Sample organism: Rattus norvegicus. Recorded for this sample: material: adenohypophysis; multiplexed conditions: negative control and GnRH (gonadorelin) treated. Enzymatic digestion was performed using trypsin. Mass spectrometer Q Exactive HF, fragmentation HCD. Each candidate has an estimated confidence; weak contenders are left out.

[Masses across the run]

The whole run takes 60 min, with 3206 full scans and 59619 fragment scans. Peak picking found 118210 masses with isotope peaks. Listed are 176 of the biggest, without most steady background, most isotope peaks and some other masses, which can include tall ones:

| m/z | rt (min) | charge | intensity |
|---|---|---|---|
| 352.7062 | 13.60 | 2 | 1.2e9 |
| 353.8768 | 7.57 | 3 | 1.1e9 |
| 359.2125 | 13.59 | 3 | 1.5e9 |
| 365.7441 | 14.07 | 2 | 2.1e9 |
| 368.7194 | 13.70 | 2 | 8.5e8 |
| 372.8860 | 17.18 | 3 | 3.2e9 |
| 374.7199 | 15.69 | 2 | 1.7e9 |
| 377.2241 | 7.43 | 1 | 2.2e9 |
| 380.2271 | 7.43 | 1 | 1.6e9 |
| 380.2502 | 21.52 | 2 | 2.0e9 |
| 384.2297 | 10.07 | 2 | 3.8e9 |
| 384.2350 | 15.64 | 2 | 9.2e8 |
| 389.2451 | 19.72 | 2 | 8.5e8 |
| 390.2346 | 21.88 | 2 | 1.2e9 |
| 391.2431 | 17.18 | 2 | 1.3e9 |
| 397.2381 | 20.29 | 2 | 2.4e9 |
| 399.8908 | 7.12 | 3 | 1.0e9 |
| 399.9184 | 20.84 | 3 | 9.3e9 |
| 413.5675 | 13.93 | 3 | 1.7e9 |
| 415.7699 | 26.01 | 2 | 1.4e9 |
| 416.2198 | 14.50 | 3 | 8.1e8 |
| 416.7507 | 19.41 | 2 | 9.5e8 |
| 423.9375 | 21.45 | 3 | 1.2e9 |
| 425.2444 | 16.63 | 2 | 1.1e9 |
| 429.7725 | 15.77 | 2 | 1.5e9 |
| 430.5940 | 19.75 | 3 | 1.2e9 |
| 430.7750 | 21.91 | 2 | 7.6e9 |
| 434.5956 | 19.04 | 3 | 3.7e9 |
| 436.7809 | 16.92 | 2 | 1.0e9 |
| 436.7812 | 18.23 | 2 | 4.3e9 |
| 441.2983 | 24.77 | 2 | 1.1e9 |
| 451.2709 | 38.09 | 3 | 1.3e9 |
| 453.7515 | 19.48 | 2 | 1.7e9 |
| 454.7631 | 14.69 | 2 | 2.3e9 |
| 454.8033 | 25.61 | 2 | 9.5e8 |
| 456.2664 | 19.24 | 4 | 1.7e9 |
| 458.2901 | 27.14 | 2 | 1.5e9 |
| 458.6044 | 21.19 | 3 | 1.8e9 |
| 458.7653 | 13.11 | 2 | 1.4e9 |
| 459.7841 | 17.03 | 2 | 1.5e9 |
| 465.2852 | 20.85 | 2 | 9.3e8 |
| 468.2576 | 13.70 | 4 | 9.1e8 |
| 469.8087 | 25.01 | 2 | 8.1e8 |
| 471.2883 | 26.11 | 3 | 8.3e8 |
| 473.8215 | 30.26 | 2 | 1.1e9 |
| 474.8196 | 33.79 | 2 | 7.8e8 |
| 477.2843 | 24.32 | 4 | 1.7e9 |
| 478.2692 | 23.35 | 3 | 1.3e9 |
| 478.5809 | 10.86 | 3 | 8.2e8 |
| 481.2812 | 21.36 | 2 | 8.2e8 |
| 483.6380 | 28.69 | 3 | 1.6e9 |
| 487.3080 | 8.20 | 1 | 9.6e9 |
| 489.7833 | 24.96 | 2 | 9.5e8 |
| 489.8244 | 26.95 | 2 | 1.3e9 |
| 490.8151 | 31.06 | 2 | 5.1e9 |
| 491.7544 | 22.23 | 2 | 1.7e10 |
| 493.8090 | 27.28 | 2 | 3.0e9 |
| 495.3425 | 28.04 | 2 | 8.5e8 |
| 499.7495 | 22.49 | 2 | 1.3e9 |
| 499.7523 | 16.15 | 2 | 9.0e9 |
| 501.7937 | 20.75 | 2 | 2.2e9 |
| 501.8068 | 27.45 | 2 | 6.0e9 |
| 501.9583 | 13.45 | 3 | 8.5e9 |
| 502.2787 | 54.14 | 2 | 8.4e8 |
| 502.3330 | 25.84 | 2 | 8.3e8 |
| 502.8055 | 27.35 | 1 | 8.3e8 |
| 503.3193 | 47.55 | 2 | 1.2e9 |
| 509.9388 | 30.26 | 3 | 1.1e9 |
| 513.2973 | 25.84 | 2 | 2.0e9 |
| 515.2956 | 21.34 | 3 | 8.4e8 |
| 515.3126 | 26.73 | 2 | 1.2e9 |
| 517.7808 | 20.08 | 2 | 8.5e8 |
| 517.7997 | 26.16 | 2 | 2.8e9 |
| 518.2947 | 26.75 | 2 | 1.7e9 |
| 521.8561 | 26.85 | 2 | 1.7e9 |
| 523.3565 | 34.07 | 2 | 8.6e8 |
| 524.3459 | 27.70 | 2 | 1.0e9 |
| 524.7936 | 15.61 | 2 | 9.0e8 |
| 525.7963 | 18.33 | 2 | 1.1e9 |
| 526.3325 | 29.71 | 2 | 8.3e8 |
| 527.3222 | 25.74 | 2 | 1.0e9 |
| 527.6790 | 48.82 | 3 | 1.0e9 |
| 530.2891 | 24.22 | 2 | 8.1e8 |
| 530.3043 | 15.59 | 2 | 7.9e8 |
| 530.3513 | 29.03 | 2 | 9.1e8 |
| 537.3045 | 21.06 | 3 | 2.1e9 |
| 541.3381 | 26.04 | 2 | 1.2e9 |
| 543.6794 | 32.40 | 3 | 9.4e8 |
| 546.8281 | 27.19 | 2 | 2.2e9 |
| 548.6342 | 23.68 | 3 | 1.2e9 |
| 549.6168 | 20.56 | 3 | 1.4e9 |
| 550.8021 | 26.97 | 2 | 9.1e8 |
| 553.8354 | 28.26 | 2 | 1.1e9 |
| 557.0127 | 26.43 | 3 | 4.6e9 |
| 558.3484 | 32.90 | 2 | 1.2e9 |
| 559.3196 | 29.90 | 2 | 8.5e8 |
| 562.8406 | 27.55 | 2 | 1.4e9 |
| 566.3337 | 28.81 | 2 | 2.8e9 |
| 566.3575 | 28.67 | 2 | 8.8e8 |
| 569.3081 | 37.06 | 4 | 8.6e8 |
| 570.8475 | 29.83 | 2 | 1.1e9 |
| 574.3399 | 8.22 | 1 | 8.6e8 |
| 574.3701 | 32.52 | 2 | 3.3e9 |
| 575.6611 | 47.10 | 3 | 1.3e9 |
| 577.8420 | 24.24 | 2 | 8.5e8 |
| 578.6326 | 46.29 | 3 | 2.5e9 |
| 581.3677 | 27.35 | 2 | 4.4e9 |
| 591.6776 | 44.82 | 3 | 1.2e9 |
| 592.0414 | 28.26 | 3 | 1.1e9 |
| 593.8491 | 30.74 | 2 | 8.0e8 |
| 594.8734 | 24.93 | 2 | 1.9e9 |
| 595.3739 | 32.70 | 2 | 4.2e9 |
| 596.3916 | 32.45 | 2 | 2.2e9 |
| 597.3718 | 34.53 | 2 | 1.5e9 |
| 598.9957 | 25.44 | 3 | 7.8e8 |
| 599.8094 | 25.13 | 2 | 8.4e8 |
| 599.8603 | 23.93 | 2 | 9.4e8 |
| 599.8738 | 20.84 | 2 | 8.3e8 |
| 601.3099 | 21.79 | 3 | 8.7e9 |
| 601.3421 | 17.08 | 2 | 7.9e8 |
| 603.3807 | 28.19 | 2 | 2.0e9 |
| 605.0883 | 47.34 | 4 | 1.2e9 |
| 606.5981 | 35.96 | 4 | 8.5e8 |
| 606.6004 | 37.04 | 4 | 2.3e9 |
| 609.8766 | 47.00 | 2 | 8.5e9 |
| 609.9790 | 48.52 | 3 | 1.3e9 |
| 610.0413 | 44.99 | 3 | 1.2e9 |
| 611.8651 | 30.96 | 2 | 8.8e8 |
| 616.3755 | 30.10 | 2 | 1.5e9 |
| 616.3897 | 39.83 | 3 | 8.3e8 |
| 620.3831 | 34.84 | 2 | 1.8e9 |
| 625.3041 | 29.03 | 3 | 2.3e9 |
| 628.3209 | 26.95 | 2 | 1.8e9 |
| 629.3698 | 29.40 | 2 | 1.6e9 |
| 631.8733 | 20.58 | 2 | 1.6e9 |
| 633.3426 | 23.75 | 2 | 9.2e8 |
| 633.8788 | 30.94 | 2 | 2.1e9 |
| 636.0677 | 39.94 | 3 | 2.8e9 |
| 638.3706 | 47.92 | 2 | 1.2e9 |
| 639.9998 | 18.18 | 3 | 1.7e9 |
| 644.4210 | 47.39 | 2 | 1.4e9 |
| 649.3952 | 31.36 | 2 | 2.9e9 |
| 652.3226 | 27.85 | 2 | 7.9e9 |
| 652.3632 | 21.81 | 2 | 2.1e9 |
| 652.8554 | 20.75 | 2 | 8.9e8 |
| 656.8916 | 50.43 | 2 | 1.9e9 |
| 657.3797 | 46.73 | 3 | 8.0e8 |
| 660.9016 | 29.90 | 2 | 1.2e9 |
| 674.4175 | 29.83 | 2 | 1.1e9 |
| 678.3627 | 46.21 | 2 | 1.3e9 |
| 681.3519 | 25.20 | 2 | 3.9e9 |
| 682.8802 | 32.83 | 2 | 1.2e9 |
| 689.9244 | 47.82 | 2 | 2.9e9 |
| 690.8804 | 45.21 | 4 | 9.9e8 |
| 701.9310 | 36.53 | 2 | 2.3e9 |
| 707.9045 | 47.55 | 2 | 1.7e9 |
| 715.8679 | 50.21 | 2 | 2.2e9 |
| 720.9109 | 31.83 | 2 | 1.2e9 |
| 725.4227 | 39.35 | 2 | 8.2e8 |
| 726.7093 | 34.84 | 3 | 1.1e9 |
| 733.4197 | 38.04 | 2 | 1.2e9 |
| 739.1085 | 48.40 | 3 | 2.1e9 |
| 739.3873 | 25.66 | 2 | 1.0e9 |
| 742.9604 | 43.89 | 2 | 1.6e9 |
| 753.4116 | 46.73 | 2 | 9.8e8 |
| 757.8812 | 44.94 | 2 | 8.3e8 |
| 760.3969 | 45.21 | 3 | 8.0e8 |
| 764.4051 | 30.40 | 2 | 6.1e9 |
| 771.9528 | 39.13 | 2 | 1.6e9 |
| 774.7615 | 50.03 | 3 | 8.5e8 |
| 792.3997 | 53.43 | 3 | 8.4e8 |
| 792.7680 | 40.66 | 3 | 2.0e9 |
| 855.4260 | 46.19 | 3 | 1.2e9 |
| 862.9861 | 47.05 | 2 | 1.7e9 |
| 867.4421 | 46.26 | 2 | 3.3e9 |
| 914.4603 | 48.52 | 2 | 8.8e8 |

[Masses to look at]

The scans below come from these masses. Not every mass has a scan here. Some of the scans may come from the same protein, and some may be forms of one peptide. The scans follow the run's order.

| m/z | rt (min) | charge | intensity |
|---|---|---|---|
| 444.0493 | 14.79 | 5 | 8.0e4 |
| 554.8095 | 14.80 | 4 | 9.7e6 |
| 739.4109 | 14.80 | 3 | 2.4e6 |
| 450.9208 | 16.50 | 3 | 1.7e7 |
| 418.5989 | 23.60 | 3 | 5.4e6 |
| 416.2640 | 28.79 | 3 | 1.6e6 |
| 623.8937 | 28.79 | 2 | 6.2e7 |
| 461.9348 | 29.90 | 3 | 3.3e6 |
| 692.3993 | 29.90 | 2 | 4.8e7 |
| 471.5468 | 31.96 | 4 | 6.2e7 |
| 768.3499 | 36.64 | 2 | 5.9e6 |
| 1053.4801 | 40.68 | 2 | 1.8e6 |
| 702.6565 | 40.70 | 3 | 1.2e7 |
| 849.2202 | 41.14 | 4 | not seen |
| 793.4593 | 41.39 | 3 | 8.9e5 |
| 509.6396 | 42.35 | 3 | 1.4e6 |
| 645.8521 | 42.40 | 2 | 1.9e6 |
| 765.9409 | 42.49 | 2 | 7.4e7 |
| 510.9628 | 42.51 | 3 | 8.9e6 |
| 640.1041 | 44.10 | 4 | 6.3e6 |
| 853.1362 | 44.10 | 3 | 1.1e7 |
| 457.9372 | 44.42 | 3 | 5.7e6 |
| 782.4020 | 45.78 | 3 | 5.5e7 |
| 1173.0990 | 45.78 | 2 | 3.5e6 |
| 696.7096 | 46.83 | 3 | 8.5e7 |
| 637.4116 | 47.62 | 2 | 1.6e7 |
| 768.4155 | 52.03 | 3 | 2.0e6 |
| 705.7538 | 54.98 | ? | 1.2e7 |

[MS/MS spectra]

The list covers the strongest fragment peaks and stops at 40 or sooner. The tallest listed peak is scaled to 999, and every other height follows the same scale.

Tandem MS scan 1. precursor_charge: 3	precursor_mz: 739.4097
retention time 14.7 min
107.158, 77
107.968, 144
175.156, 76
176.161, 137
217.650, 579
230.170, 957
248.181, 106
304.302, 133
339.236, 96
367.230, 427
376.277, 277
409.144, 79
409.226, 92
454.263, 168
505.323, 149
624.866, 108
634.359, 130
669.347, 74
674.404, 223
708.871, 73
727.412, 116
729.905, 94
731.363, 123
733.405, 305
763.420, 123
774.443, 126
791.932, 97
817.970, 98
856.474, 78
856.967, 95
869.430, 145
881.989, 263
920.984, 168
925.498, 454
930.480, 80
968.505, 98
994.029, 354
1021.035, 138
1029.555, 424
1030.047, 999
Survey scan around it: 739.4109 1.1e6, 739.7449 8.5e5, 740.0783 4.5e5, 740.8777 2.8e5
Assigned peaks: 230.170 cleaved tag, 339.236 a1, 367.230 b1, 376.277 y1, 454.263 b2, 505.323 y2, 624.866 y6(2+), 634.359 y3, 669.347 b5, 674.404 y7(2+), 727.412 b10(2+), 729.905 y8-H2O(2+), 733.405 parent-H2O(3+), 774.443 y9(2+), 791.932 b11(2+), 817.970 y10(2+), 869.430 b7, 881.989 y12(2+), 920.984 b13(2+), 925.498 y13(2+), 968.505 b8
Candidate: (tmt)-HSGASAEVQK(tmt)EEEK(tmt)
Match probability: 0.99
Protein: DnaJ homolog subfamily C member 7 (Dnajc7, A0A0G2K435)

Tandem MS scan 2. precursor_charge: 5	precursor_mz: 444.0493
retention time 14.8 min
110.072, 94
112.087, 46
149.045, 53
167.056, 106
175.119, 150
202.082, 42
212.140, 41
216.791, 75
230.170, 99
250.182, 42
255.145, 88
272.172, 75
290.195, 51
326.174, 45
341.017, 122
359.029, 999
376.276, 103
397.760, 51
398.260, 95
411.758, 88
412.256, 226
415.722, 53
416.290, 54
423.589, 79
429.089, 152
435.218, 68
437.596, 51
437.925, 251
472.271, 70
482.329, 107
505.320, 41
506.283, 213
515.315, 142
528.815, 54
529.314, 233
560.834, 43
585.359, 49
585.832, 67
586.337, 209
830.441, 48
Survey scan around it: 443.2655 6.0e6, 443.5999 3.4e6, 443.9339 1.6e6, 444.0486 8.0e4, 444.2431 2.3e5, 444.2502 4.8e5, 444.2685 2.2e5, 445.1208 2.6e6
Assigned peaks: 110.072 immonium H, 230.170 cleaved tag, 326.174 b5-H2O(2+), 376.276 y1, 435.218 b7(2+), 505.320 y2, 560.834 y5(2+)
Candidate: (tmt)-HSGASAEVQK(tmt)EEEK(tmt)
Match probability: 0.90
Protein: DnaJ homolog subfamily C member 7 (Dnajc7, A0A0G2K435)

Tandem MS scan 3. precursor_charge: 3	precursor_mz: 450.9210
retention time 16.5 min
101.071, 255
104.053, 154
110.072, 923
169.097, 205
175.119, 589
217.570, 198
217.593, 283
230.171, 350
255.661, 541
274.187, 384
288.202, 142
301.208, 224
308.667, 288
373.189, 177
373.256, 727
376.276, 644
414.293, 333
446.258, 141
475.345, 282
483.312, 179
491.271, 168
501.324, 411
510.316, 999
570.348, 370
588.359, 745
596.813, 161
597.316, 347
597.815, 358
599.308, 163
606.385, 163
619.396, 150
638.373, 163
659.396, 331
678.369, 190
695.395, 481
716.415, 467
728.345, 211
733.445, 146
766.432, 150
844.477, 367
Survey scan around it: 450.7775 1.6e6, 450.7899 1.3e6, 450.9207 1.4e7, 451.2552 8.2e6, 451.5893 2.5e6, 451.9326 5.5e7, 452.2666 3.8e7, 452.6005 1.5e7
Assigned peaks: 104.053 immonium M, 230.171 cleaved tag, 308.667 b3(2+), 373.189 b4(2+), 376.276 y1, 475.345 y2, 606.385 y3, 728.345 b4-NH3
Candidate: (tmt)-DRDEMVK(tmt)
Match probability: 0.98
Protein: Plasma membrane calcium-transporting ATPase 2 (Atp2b2, P11506)

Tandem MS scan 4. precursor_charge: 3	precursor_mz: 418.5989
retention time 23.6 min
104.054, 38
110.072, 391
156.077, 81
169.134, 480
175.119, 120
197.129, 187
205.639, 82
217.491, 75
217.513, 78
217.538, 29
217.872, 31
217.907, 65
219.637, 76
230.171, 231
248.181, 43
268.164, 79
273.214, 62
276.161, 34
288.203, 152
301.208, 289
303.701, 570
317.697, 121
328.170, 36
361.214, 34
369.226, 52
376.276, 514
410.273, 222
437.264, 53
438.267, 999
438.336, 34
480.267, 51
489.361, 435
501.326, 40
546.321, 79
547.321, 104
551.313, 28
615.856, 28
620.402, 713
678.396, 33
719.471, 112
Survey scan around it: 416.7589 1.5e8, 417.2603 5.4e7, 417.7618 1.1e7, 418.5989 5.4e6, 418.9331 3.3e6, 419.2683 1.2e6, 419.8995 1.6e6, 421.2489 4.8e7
Assigned peaks: 104.054 immonium M, 110.072 immonium H, 169.134 int PV-CO, 197.129 int PV, 219.637 b2(2+), 230.171 cleaved tag, 268.164 b3(2+), 273.214 a1, 301.208 b1, 317.697 b4(2+), 328.170 int PVM, 376.276 y1, 410.273 a2, 438.267 b2, 489.361 y2, 620.402 y3, 719.471 y4
Candidate: (tmt)-AHPVMLK(tmt)
Match probability: 0.99
Protein: General transcription factor IIH subunit 4 (Gtf2h4, Q6MG20)

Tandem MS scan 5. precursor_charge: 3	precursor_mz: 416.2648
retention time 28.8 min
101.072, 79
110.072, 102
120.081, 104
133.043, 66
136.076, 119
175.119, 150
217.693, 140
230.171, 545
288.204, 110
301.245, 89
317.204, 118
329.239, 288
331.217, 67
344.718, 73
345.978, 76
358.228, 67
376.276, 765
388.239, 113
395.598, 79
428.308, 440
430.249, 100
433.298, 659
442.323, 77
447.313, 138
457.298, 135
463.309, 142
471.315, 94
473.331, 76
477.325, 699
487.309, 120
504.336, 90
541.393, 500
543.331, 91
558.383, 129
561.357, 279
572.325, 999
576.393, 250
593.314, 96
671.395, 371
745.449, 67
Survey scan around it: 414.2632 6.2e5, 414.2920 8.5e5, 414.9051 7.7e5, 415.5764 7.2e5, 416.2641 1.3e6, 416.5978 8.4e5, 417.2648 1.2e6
Assigned peaks: 101.072 immonium Q, 230.171 cleaved tag, 301.245 a1, 329.239 b1, 376.276 y1, 457.298 b2, 477.325 y2, 558.383 y3-H2O, 572.325 b3, 576.393 y3, 671.395 b4
Candidate: (tmt)-VQDVVTK(tmt)
Match probability: 0.99
Protein: Heat shock protein 75 kDa, mitochondrial (Trap1, Q5XHZ0)

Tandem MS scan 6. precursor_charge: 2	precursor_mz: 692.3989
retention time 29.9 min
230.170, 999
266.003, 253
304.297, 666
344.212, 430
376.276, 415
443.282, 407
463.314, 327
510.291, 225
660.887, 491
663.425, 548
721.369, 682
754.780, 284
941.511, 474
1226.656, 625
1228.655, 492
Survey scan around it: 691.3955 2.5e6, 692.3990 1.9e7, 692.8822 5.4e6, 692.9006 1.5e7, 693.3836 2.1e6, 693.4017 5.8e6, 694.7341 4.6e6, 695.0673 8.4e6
Assigned peaks: 230.170 cleaved tag, 344.212 b1, 376.276 y1, 443.282 b2, 463.314 y2, 663.425 y4, 721.369 b4, 941.511 y6
Candidate: (tmt)-NVYDSISK(tmt)
Match probability: 0.99
Protein: Plasma membrane calcium-transporting ATPase 2 (Atp2b2, P11506) (or a close relative)

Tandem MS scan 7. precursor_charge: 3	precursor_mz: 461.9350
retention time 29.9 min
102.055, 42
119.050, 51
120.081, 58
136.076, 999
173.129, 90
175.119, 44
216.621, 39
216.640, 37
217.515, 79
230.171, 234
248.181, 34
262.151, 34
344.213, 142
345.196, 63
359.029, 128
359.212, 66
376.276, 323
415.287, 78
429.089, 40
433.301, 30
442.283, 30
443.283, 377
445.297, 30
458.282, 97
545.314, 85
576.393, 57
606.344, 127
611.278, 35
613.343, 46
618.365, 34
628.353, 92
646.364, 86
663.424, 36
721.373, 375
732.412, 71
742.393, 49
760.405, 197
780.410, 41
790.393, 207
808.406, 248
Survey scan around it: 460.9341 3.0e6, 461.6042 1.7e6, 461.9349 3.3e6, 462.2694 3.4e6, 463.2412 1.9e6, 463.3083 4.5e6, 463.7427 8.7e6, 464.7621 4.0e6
Same neutral mass as scan 6, in a different charge state and at about the same time. Shared peaks include scan 6's b1, b2, b4, y1 and y4.
Assigned peaks: 136.076 immonium Y, 230.171 cleaved tag, 344.213 b1, 376.276 y1, 415.287 a2, 443.283 b2, 445.297 y2-H2O, 576.393 y3, 606.344 b3, 663.424 y4, 721.373 b4, 780.410 a5, 790.393 b5-H2O, 808.406 b5
Candidate: (tmt)-NVYDSISK(tmt)
Match probability: 0.99
Protein: Plasma membrane calcium-transporting ATPase 2 (Atp2b2, P11506) (or a close relative)

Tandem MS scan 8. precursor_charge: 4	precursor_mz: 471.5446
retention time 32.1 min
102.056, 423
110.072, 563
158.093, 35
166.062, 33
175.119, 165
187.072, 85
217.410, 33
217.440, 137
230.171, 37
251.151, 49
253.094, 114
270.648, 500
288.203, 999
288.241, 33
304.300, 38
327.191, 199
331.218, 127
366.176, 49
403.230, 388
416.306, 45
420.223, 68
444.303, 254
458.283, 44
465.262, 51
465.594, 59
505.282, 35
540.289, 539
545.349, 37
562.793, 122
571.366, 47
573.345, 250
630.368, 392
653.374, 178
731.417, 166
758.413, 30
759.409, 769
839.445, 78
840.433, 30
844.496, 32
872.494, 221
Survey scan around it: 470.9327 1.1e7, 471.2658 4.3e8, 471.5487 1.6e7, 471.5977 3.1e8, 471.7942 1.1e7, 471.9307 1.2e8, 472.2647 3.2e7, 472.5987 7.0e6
Assigned peaks: no ion series assigned
Candidate: no peptide assigned
Part of the spectrum fits: (tmt)-TLEGELHDLR (3+), giving 175.119 y1, 288.203 y2, 403.230 y3, 444.303 b2, 540.289 y4, 573.345 b3, 630.368 b4, 653.374 y5, 759.409 b5, 872.494 b6

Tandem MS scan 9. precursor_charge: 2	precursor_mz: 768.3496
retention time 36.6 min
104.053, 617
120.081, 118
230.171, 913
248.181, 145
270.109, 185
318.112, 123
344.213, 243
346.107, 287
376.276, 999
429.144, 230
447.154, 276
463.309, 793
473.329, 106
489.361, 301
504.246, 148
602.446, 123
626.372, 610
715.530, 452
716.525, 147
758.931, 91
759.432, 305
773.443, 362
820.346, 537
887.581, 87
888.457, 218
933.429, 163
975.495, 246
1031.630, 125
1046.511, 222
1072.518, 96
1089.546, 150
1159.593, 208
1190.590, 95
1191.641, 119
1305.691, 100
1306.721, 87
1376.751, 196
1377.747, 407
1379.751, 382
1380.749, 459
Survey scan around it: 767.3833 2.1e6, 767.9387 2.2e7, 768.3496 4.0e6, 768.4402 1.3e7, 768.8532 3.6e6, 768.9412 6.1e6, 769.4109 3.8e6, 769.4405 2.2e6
Assigned peaks: 104.053 immonium M, 120.081 immonium F, 230.171 cleaved tag, 318.112 a3, 346.107 b3, 376.276 y1, 429.144 b4-H2O, 447.154 b4, 463.309 y2, 626.372 y3, 773.443 y4, 975.495 y6, 1072.518 y7-NH3, 1089.546 y7, 1190.590 y8
Candidate: (ac)-GDMTNSDFYSK(tmt)
Match probability: 0.99
Protein: Plasma membrane calcium-transporting ATPase 2 (Atp2b2, P11506)

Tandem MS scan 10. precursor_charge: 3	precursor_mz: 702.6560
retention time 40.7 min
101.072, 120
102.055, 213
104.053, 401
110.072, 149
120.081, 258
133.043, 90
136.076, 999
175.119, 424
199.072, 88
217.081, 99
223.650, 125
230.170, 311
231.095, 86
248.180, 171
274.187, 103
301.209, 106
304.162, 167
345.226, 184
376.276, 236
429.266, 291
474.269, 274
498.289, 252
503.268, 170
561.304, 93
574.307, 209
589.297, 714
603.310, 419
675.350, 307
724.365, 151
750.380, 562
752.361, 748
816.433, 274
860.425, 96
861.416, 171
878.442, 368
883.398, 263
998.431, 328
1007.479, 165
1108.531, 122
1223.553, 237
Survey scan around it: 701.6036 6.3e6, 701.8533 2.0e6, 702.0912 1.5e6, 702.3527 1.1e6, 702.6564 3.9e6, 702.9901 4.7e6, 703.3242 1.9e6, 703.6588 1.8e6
Assigned peaks: 101.072 immonium Q, 102.055 immonium E, 104.053 immonium M, 120.081 immonium F, 133.043 immonium C(cam), 136.076 immonium Y, 175.119 y1, 199.072 int DT-H2O, 217.081 int DT, 230.170 cleaved tag, 274.187 y2, 301.209 b1, 345.226 y3, 429.266 b2, 474.269 y4, 561.304 a3, 589.297 b3, 603.310 y5, 724.365 a4, 750.380 y6, 752.361 b4, 860.425 y7-H2O, 861.416 y7-NH3, 878.442 y7, 883.398 b5, 998.431 b6, 1007.479 y8, 1108.531 y9, 1223.553 y10
Candidate: (tmt)-AQC(cam)YMDTEQFEEAVR
Match probability: 0.99
Protein: DnaJ homolog subfamily C member 7 (Dnajc7, A0A0G2K435)

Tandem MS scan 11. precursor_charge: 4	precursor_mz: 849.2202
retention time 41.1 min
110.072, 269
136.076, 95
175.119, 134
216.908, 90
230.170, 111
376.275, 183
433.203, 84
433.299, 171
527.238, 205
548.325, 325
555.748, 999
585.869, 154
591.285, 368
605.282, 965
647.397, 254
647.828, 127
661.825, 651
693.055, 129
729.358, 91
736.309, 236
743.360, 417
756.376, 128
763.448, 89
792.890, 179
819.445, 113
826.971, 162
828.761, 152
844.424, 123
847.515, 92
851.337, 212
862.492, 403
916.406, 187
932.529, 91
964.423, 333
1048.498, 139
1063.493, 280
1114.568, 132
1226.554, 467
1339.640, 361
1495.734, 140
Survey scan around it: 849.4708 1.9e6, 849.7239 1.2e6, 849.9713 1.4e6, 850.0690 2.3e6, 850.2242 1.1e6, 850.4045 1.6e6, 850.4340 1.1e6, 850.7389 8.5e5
Assigned peaks: 230.170 cleaved tag, 376.275 y1, 433.299 y2, 585.869 b7(2+), 826.971 b13(2+), 862.492 b14(2+)
Candidate: (tmt)-K(tmt)GDGLQLPAADGAAPANAAGSANASLVNGK(tmt)
Match probability: 0.60
Protein: Plasma membrane calcium-transporting ATPase 2 (Atp2b2, P11506), if the peptide is right
Further peaks fit a co-eluting peptide: (tmt)-YYAEC(cam)HGVIYVIDSTDEER (3+), giving 175.119 y1, 433.203 y3, 736.309 y6, 756.376 b4, 851.337 y7, 916.406 b5, 964.423 y8, 1063.493 y9, 1226.554 y10, 1339.640 y11, 1495.734 y13

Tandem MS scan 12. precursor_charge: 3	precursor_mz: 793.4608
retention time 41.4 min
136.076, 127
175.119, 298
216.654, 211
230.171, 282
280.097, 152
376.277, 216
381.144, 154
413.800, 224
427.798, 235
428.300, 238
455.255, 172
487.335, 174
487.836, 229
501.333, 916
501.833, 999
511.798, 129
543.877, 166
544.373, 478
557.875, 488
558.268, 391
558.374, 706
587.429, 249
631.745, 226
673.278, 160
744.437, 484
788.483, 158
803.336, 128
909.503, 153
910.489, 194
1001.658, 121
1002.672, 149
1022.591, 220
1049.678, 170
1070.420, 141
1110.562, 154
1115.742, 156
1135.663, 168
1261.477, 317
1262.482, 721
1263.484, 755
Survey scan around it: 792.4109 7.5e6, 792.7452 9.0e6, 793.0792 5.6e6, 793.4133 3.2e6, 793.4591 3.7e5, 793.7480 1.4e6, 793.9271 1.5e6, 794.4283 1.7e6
Assigned peaks: 230.171 cleaved tag, 376.277 y1, 1022.591 y16-H2O(2+), 1049.678 y7
Candidate: (tmt)-SQPQVTQMTVPLVHQVK(tmt)
Match probability: 0.60
Protein: Zinc finger protein 592 (Predicted) (Zfp592, A6JCE7), if the peptide is right

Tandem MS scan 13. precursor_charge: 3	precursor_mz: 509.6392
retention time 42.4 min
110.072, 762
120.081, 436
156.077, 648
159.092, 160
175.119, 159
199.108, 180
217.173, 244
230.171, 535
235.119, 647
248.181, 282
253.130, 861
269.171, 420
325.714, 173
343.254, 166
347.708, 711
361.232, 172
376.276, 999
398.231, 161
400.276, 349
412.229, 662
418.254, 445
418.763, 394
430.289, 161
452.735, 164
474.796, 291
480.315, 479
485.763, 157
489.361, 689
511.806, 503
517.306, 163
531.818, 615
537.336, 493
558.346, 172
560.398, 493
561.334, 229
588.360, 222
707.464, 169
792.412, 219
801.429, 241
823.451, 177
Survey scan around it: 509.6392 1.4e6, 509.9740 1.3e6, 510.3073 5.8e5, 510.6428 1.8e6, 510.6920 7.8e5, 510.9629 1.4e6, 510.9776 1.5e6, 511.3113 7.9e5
Assigned peaks: 110.072 immonium H, 156.077 y1, 230.171 cleaved tag, 235.119 y2-H2O, 253.130 y2, 269.171 b3(2+), 325.714 b4(2+), 361.232 b5(2+), 400.276 b2, 418.254 b6(2+), 474.796 b7(2+), 531.818 b8(2+), 537.336 b3, 588.360 b9(2+)
Candidate: (tmt)-AVHLANLNLVPH
Match probability: 0.99
Protein: Zinc finger protein 592 (Predicted) (Zfp592, A6JCE7)

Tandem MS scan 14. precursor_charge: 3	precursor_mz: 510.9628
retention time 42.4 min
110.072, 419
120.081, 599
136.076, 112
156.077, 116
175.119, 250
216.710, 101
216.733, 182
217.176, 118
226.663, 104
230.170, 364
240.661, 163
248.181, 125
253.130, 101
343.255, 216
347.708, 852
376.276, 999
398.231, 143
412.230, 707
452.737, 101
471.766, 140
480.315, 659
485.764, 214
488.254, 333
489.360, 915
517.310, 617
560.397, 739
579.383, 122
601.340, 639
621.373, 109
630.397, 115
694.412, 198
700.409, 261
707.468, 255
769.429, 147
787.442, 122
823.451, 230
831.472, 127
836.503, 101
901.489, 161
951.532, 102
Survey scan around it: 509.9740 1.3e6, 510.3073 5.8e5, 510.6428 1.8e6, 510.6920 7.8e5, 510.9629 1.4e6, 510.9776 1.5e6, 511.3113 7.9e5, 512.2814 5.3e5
Assigned peaks: 175.119 y1, 230.170 cleaved tag, 488.254 b2, 517.310 y5, 601.340 b3, 630.397 y6, 700.409 b4, 769.429 b5-H2O, 787.442 b5, 831.472 y8, 901.489 b6
Candidate: (tmt)-EELVSNLGTIAR
Match probability: 0.99
Protein: Heat shock protein 75 kDa, mitochondrial (Trap1, Q5XHZ0)
Further peaks fit a co-eluting peptide: (tmt)-IHVDEFALK(tmt) (3+), giving 376.276 y1, 480.315 b2, 489.360 y2, 560.397 y3, 579.383 b3, 694.412 b4, 707.468 y4, 823.451 b5, 951.532 y6

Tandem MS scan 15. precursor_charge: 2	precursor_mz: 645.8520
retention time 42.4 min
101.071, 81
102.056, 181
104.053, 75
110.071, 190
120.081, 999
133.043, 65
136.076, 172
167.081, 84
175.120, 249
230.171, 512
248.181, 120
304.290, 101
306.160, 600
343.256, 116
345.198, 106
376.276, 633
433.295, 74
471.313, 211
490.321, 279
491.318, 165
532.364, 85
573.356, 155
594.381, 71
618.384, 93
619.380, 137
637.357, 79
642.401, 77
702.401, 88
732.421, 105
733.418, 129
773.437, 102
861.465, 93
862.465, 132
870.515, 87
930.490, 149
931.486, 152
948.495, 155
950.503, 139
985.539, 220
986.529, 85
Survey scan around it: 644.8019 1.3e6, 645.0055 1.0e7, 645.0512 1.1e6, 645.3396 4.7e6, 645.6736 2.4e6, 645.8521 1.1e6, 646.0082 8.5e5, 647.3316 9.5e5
Assigned peaks: 102.056 immonium E, 104.053 immonium M, 175.120 y1, 230.171 cleaved tag, 306.160 y2, 345.198 b1, 642.401 b4, 870.515 b6, 985.539 b7
Candidate: (tmt)-DILAVEDMR
Match probability: 0.99
Protein: Ubiquitin carboxyl-terminal hydrolase 25 (Usp25, A0A8I5ZPF8)

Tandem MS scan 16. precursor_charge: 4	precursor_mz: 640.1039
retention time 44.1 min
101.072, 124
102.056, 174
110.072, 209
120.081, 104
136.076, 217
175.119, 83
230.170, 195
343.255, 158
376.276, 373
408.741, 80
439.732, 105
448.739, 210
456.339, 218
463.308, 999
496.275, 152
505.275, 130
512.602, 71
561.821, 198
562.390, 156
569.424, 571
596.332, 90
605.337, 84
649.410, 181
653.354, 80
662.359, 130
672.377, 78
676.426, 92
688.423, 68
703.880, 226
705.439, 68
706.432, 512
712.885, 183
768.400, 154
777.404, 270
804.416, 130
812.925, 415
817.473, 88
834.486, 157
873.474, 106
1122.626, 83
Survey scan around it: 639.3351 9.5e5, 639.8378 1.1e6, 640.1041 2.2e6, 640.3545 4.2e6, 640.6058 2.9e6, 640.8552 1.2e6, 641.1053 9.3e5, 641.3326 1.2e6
Assigned peaks: 101.072 immonium Q, 102.056 immonium E, 110.072 immonium H, 230.170 cleaved tag, 376.276 y1, 408.741 y6-H2O(2+), 439.732 b6-H2O(2+), 448.739 b6(2+), 463.308 y2, 496.275 b7-H2O(2+), 505.275 b7(2+), 561.821 b8(2+), 596.332 b9-H2O(2+), 605.337 b9(2+), 649.410 y4, 653.354 b10-H2O(2+), 662.359 b10(2+), 672.377 b4, 688.423 y5-H2O, 703.880 b11-H2O(2+), 706.432 y5, 712.885 b11(2+), 768.400 b12-H2O(2+), 777.404 b12(2+), 804.416 b13-NH3(2+), 812.925 b13(2+), 817.473 y6-NH3, 834.486 y6, 1122.626 b8
Candidate: (tmt)-EEALHSIISNTEAVQGSVSK(tmt)
Match probability: 0.99
Protein: Heat shock protein 75 kDa, mitochondrial (Trap1, Q5XHZ0)

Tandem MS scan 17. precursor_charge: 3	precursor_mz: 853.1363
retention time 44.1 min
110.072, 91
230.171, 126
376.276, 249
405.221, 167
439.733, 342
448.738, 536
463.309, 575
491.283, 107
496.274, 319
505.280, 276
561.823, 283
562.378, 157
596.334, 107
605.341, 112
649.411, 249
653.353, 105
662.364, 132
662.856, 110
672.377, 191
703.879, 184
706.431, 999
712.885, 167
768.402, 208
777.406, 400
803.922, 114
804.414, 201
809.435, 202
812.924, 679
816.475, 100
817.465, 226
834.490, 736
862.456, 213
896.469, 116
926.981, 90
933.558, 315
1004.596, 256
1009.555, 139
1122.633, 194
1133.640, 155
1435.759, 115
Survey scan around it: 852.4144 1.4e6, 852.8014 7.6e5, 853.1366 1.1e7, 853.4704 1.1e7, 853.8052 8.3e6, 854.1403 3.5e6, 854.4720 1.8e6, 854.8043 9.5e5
Same neutral mass as scan 16, in a different charge state and at about the same time. Recurring here: scan 16's b11(2+), b12(2+), b13(2+), y1, y2, y4, y5 and y6.
Assigned peaks: 110.072 immonium H, 230.171 cleaved tag, 376.276 y1, 405.221 b5(2+), 439.733 b6-H2O(2+), 448.738 b6(2+), 463.309 y2, 496.274 b7-H2O(2+), 505.280 b7(2+), 561.823 b8(2+), 562.378 y3, 596.334 b9-H2O(2+), 605.341 b9(2+), 649.411 y4, 653.353 b10-H2O(2+), 662.364 b10(2+), 672.377 b4, 703.879 b11-H2O(2+), 706.431 y5, 712.885 b11(2+), 768.402 b12-H2O(2+), 777.406 b12(2+), 803.922 b13-H2O(2+), 804.414 b13-NH3(2+), 809.435 b5, 812.924 b13(2+), 816.475 y6-H2O, 817.465 y6-NH3, 834.490 y6, 862.456 b14(2+), 896.469 b6, 933.558 y7, 1004.596 y8, 1009.555 b7, 1122.633 b8, 1133.640 y9, 1435.759 y12
Candidate: (tmt)-EEALHSIISNTEAVQGSVSK(tmt)
Match probability: 0.99
Protein: Heat shock protein 75 kDa, mitochondrial (Trap1, Q5XHZ0)

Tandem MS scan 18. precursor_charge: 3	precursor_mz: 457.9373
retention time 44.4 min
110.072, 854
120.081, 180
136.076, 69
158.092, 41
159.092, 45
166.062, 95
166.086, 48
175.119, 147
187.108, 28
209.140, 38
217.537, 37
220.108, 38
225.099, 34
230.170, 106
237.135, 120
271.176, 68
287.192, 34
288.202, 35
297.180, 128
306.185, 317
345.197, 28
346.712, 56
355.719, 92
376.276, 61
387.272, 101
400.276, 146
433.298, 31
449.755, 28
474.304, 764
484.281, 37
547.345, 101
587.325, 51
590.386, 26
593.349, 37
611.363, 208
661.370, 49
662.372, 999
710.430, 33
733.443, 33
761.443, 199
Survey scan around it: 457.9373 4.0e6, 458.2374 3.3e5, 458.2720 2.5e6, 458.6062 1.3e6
Assigned peaks: 110.072 immonium H, 120.081 immonium F, 158.092 y1-NH3, 175.119 y1, 187.108 int SV, 209.140 int VH-CO, 225.099 int HS, 230.170 cleaved tag, 237.135 int VH, 271.176 y2-NH3, 287.192 b1, 288.202 y2, 297.180 y5-H2O(2+), 306.185 y5(2+), 346.712 y6-H2O(2+), 355.719 y6(2+), 387.272 y3, 400.276 b2, 449.755 b6(2+), 474.304 y4, 547.345 b3, 593.349 y5-H2O, 611.363 y5, 662.372 b4, 710.430 y6, 733.443 a5, 761.443 b5
Candidate: (tmt)-GLFDVHSVLR
Match probability: 0.99
Protein: CD276 antigen (Cd276, Q7TPB4)

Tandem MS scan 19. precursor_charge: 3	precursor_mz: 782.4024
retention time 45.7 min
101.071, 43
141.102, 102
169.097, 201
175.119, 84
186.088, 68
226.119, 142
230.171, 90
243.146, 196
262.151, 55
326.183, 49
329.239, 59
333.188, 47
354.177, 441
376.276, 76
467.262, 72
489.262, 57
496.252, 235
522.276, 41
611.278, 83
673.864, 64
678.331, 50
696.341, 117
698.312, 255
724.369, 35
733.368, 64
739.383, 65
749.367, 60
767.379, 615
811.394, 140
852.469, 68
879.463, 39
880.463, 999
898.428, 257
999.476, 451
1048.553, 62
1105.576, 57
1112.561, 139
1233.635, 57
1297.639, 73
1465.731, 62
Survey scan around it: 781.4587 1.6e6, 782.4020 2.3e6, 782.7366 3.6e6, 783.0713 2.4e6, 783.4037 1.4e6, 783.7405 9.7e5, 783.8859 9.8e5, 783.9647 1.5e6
Assigned peaks: 101.071 immonium Q, 141.102 int PA-CO, 169.097 int PA, 175.119 y1, 186.088 int GQ, 226.119 int PAG, 230.171 cleaved tag, 262.151 y2, 333.188 y3, 354.177 int PAGQ, 467.262 int PAGQL, 496.252 y4, 522.276 b2, 611.278 y5, 678.331 b4-H2O, 696.341 b4, 698.312 y6, 724.369 y14-H2O(2+), 733.368 y14(2+), 739.383 a5, 749.367 b5-H2O, 767.379 b5, 811.394 y7, 852.469 a6, 880.463 b6, 898.428 y8, 999.476 y9, 1048.553 b8, 1105.576 b9, 1112.561 y10, 1233.635 b10, 1297.639 y12, 1465.731 y14
Candidate: (tmt)-YESSALPAGQLTSLSDYASR
Match probability: 0.99
Protein: Heat shock protein 75 kDa, mitochondrial (Trap1, Q5XHZ0)

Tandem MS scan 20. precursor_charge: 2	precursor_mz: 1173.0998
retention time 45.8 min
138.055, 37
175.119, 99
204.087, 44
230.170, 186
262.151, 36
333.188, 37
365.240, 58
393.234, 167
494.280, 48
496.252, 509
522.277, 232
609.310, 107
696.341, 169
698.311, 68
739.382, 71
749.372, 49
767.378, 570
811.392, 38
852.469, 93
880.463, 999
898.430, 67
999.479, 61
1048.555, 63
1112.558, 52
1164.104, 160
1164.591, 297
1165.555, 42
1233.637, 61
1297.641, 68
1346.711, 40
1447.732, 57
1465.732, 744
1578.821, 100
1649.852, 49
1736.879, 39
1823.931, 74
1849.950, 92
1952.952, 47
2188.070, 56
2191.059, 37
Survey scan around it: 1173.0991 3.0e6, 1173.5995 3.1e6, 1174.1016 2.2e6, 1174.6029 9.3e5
The same neutral mass as scan 19, at another charge and at about the same time. Shared peaks include that scan's y4, y6, y7, y8, y9, y10, y12 and y14.
Assigned peaks: 175.119 y1, 230.170 cleaved tag, 262.151 y2, 333.188 y3, 365.240 a1, 393.234 b1, 494.280 a2, 496.252 y4, 522.277 b2, 609.310 b3, 696.341 b4, 698.311 y6, 739.382 a5, 749.372 b5-H2O, 767.378 b5, 811.392 y7, 852.469 a6, 880.463 b6, 898.430 y8, 999.479 y9, 1048.555 b8, 1112.558 y10, 1164.591 parent-NH3(2+), 1233.637 b10, 1297.641 y12, 1346.711 b11, 1447.732 y14-H2O, 1465.732 y14, 1578.821 y15, 1649.852 y16, 1736.879 y17, 1823.931 y18, 1849.950 b16, 1952.952 y19
Candidate: (tmt)-YESSALPAGQLTSLSDYASR
Match probability: 0.99
Protein: Heat shock protein 75 kDa, mitochondrial (Trap1, Q5XHZ0)

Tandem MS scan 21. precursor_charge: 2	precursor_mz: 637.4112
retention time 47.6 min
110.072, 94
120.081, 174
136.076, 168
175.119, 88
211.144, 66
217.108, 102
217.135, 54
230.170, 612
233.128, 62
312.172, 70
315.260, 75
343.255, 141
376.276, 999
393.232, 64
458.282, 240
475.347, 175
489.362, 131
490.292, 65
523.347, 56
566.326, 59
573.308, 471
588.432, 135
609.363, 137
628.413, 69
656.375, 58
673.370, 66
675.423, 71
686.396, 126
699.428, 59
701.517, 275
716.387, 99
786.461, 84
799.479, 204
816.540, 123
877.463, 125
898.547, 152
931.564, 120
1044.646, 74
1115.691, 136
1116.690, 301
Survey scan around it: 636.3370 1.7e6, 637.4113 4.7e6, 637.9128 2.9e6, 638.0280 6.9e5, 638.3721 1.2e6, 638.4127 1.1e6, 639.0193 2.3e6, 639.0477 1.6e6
Assigned peaks: 230.170 cleaved tag, 315.260 a1, 343.255 b1, 376.276 y1, 458.282 b2, 475.347 y2, 573.308 b3, 588.432 y3, 628.413 parent-H2O(2+), 686.396 b4, 701.517 y4, 799.479 b5, 816.540 y5, 898.547 b6, 931.564 y6
Candidate: (tmt)-LN(deam)DLLVK(tmt)
Match probability: 0.95
Protein: Heat shock protein 75 kDa, mitochondrial (Trap1, Q5XHZ0)

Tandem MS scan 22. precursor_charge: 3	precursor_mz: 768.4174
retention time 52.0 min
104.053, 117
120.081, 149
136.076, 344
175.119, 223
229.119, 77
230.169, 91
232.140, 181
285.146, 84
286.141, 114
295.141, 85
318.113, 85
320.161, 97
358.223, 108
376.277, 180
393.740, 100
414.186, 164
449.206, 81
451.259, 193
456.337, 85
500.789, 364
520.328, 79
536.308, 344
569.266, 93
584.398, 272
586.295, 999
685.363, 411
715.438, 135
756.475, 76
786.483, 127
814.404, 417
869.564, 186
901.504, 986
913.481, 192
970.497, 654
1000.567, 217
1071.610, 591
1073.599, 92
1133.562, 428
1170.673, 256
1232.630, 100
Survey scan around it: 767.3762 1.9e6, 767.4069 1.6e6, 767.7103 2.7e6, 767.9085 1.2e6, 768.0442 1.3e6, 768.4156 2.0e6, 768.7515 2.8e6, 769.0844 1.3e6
Assigned peaks: 104.053 immonium M, 136.076 immonium Y, 175.119 y1, 229.119 int VE, 230.169 cleaved tag, 232.140 y2, 286.141 int ADV, 318.113 int MAD, 320.161 int VYG, 449.206 int YGVE, 456.337 b2, 569.266 y6-NH3, 584.398 b3, 586.295 y6, 685.363 y7, 715.438 b4, 786.483 b5, 814.404 y8, 901.504 b6, 913.481 y9, 970.497 y10, 1000.567 b7, 1071.610 b8, 1133.562 y11, 1170.673 b9, 1232.630 y12
Candidate: (tmt)-LLQMADVAVYGVEVPGAEGR
Match probability: 0.99
Protein: Arachidonate--CoA ligase (Slc27a4, A6JTS4)

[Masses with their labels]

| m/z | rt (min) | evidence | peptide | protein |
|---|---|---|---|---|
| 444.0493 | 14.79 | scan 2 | (tmt)-HSGASAEVQK(tmt)EEEK(tmt) | Dnajc7 |
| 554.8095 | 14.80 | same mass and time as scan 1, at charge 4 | (tmt)-HSGASAEVQK(tmt)EEEK(tmt) | Dnajc7 |
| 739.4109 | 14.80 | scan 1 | (tmt)-HSGASAEVQK(tmt)EEEK(tmt) | Dnajc7 |
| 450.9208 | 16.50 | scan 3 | (tmt)-DRDEMVK(tmt) | Atp2b2 |
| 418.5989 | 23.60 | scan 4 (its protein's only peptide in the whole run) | (tmt)-AHPVMLK(tmt) | Gtf2h4 (rests on one peptide) |
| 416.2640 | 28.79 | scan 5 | (tmt)-VQDVVTK(tmt) | Trap1 |
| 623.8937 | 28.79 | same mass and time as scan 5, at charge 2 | (tmt)-VQDVVTK(tmt) | Trap1 |
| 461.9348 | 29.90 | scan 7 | (tmt)-NVYDSISK(tmt) | Atp2b2 (or a close relative) |
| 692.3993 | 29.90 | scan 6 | (tmt)-NVYDSISK(tmt) | Atp2b2 (or a close relative) |
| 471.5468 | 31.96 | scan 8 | unassigned | - |
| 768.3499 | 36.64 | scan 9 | (ac)-GDMTNSDFYSK(tmt) | Atp2b2 |
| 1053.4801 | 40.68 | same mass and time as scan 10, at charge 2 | (tmt)-AQC(cam)YMDTEQFEEAVR | Dnajc7 |
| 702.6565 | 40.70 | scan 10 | (tmt)-AQC(cam)YMDTEQFEEAVR | Dnajc7 |
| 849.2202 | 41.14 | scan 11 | (tmt)-K(tmt)GDGLQLPAADGAAPANAAGSANASLVNGK(tmt) (uncertain) | Atp2b2, if the peptide is right |
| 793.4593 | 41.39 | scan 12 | (tmt)-SQPQVTQMTVPLVHQVK(tmt) (uncertain) | Zfp592, if the peptide is right |
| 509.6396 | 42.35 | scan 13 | (tmt)-AVHLANLNLVPH | Zfp592 |
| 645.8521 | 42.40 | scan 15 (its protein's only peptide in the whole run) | (tmt)-DILAVEDMR | Usp25 (rests on one peptide) |
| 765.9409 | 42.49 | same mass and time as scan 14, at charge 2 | (tmt)-EELVSNLGTIAR | Trap1 |
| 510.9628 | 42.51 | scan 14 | (tmt)-EELVSNLGTIAR | Trap1 |
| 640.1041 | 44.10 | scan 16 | (tmt)-EEALHSIISNTEAVQGSVSK(tmt) | Trap1 |
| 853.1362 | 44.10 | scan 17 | (tmt)-EEALHSIISNTEAVQGSVSK(tmt) | Trap1 |
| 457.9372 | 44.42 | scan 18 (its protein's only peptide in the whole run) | (tmt)-GLFDVHSVLR | Cd276 (rests on one peptide) |
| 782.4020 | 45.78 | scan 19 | (tmt)-YESSALPAGQLTSLSDYASR | Trap1 |
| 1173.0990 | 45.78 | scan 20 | (tmt)-YESSALPAGQLTSLSDYASR | Trap1 |
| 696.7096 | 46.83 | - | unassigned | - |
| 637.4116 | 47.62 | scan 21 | (tmt)-LN(deam)DLLVK(tmt) | Trap1 |
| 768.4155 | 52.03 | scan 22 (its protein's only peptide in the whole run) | (tmt)-LLQMADVAVYGVEVPGAEGR | Slc27a4 (rests on one peptide) |
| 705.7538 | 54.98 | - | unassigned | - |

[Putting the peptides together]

- Scans 1, 2 and 10: 2 peptides of DnaJ homolog subfamily C member 7 (Dnajc7, A0A0G2K435). These scans cover residues 420-434 and 498-511 of its 579 residues.
- Scans 3, 6, 7 and 9: 3 peptides of Plasma membrane calcium-transporting ATPase 2 (Atp2b2, P11506). These scans cover residues 2-12, 652-658 and 870-877 of its 1243 residues. 1 of the peptides could also come from a close relative. Scan 11 may belong here too.
- Scans 5, 14, 16, 17, 19, 20 and 21: 5 peptides of Heat shock protein 75 kDa, mitochondrial (Trap1, Q5XHZ0). These scans cover residues 70-89, 168-179, 272-278, 472-491 and 695-701 of its 706 residues.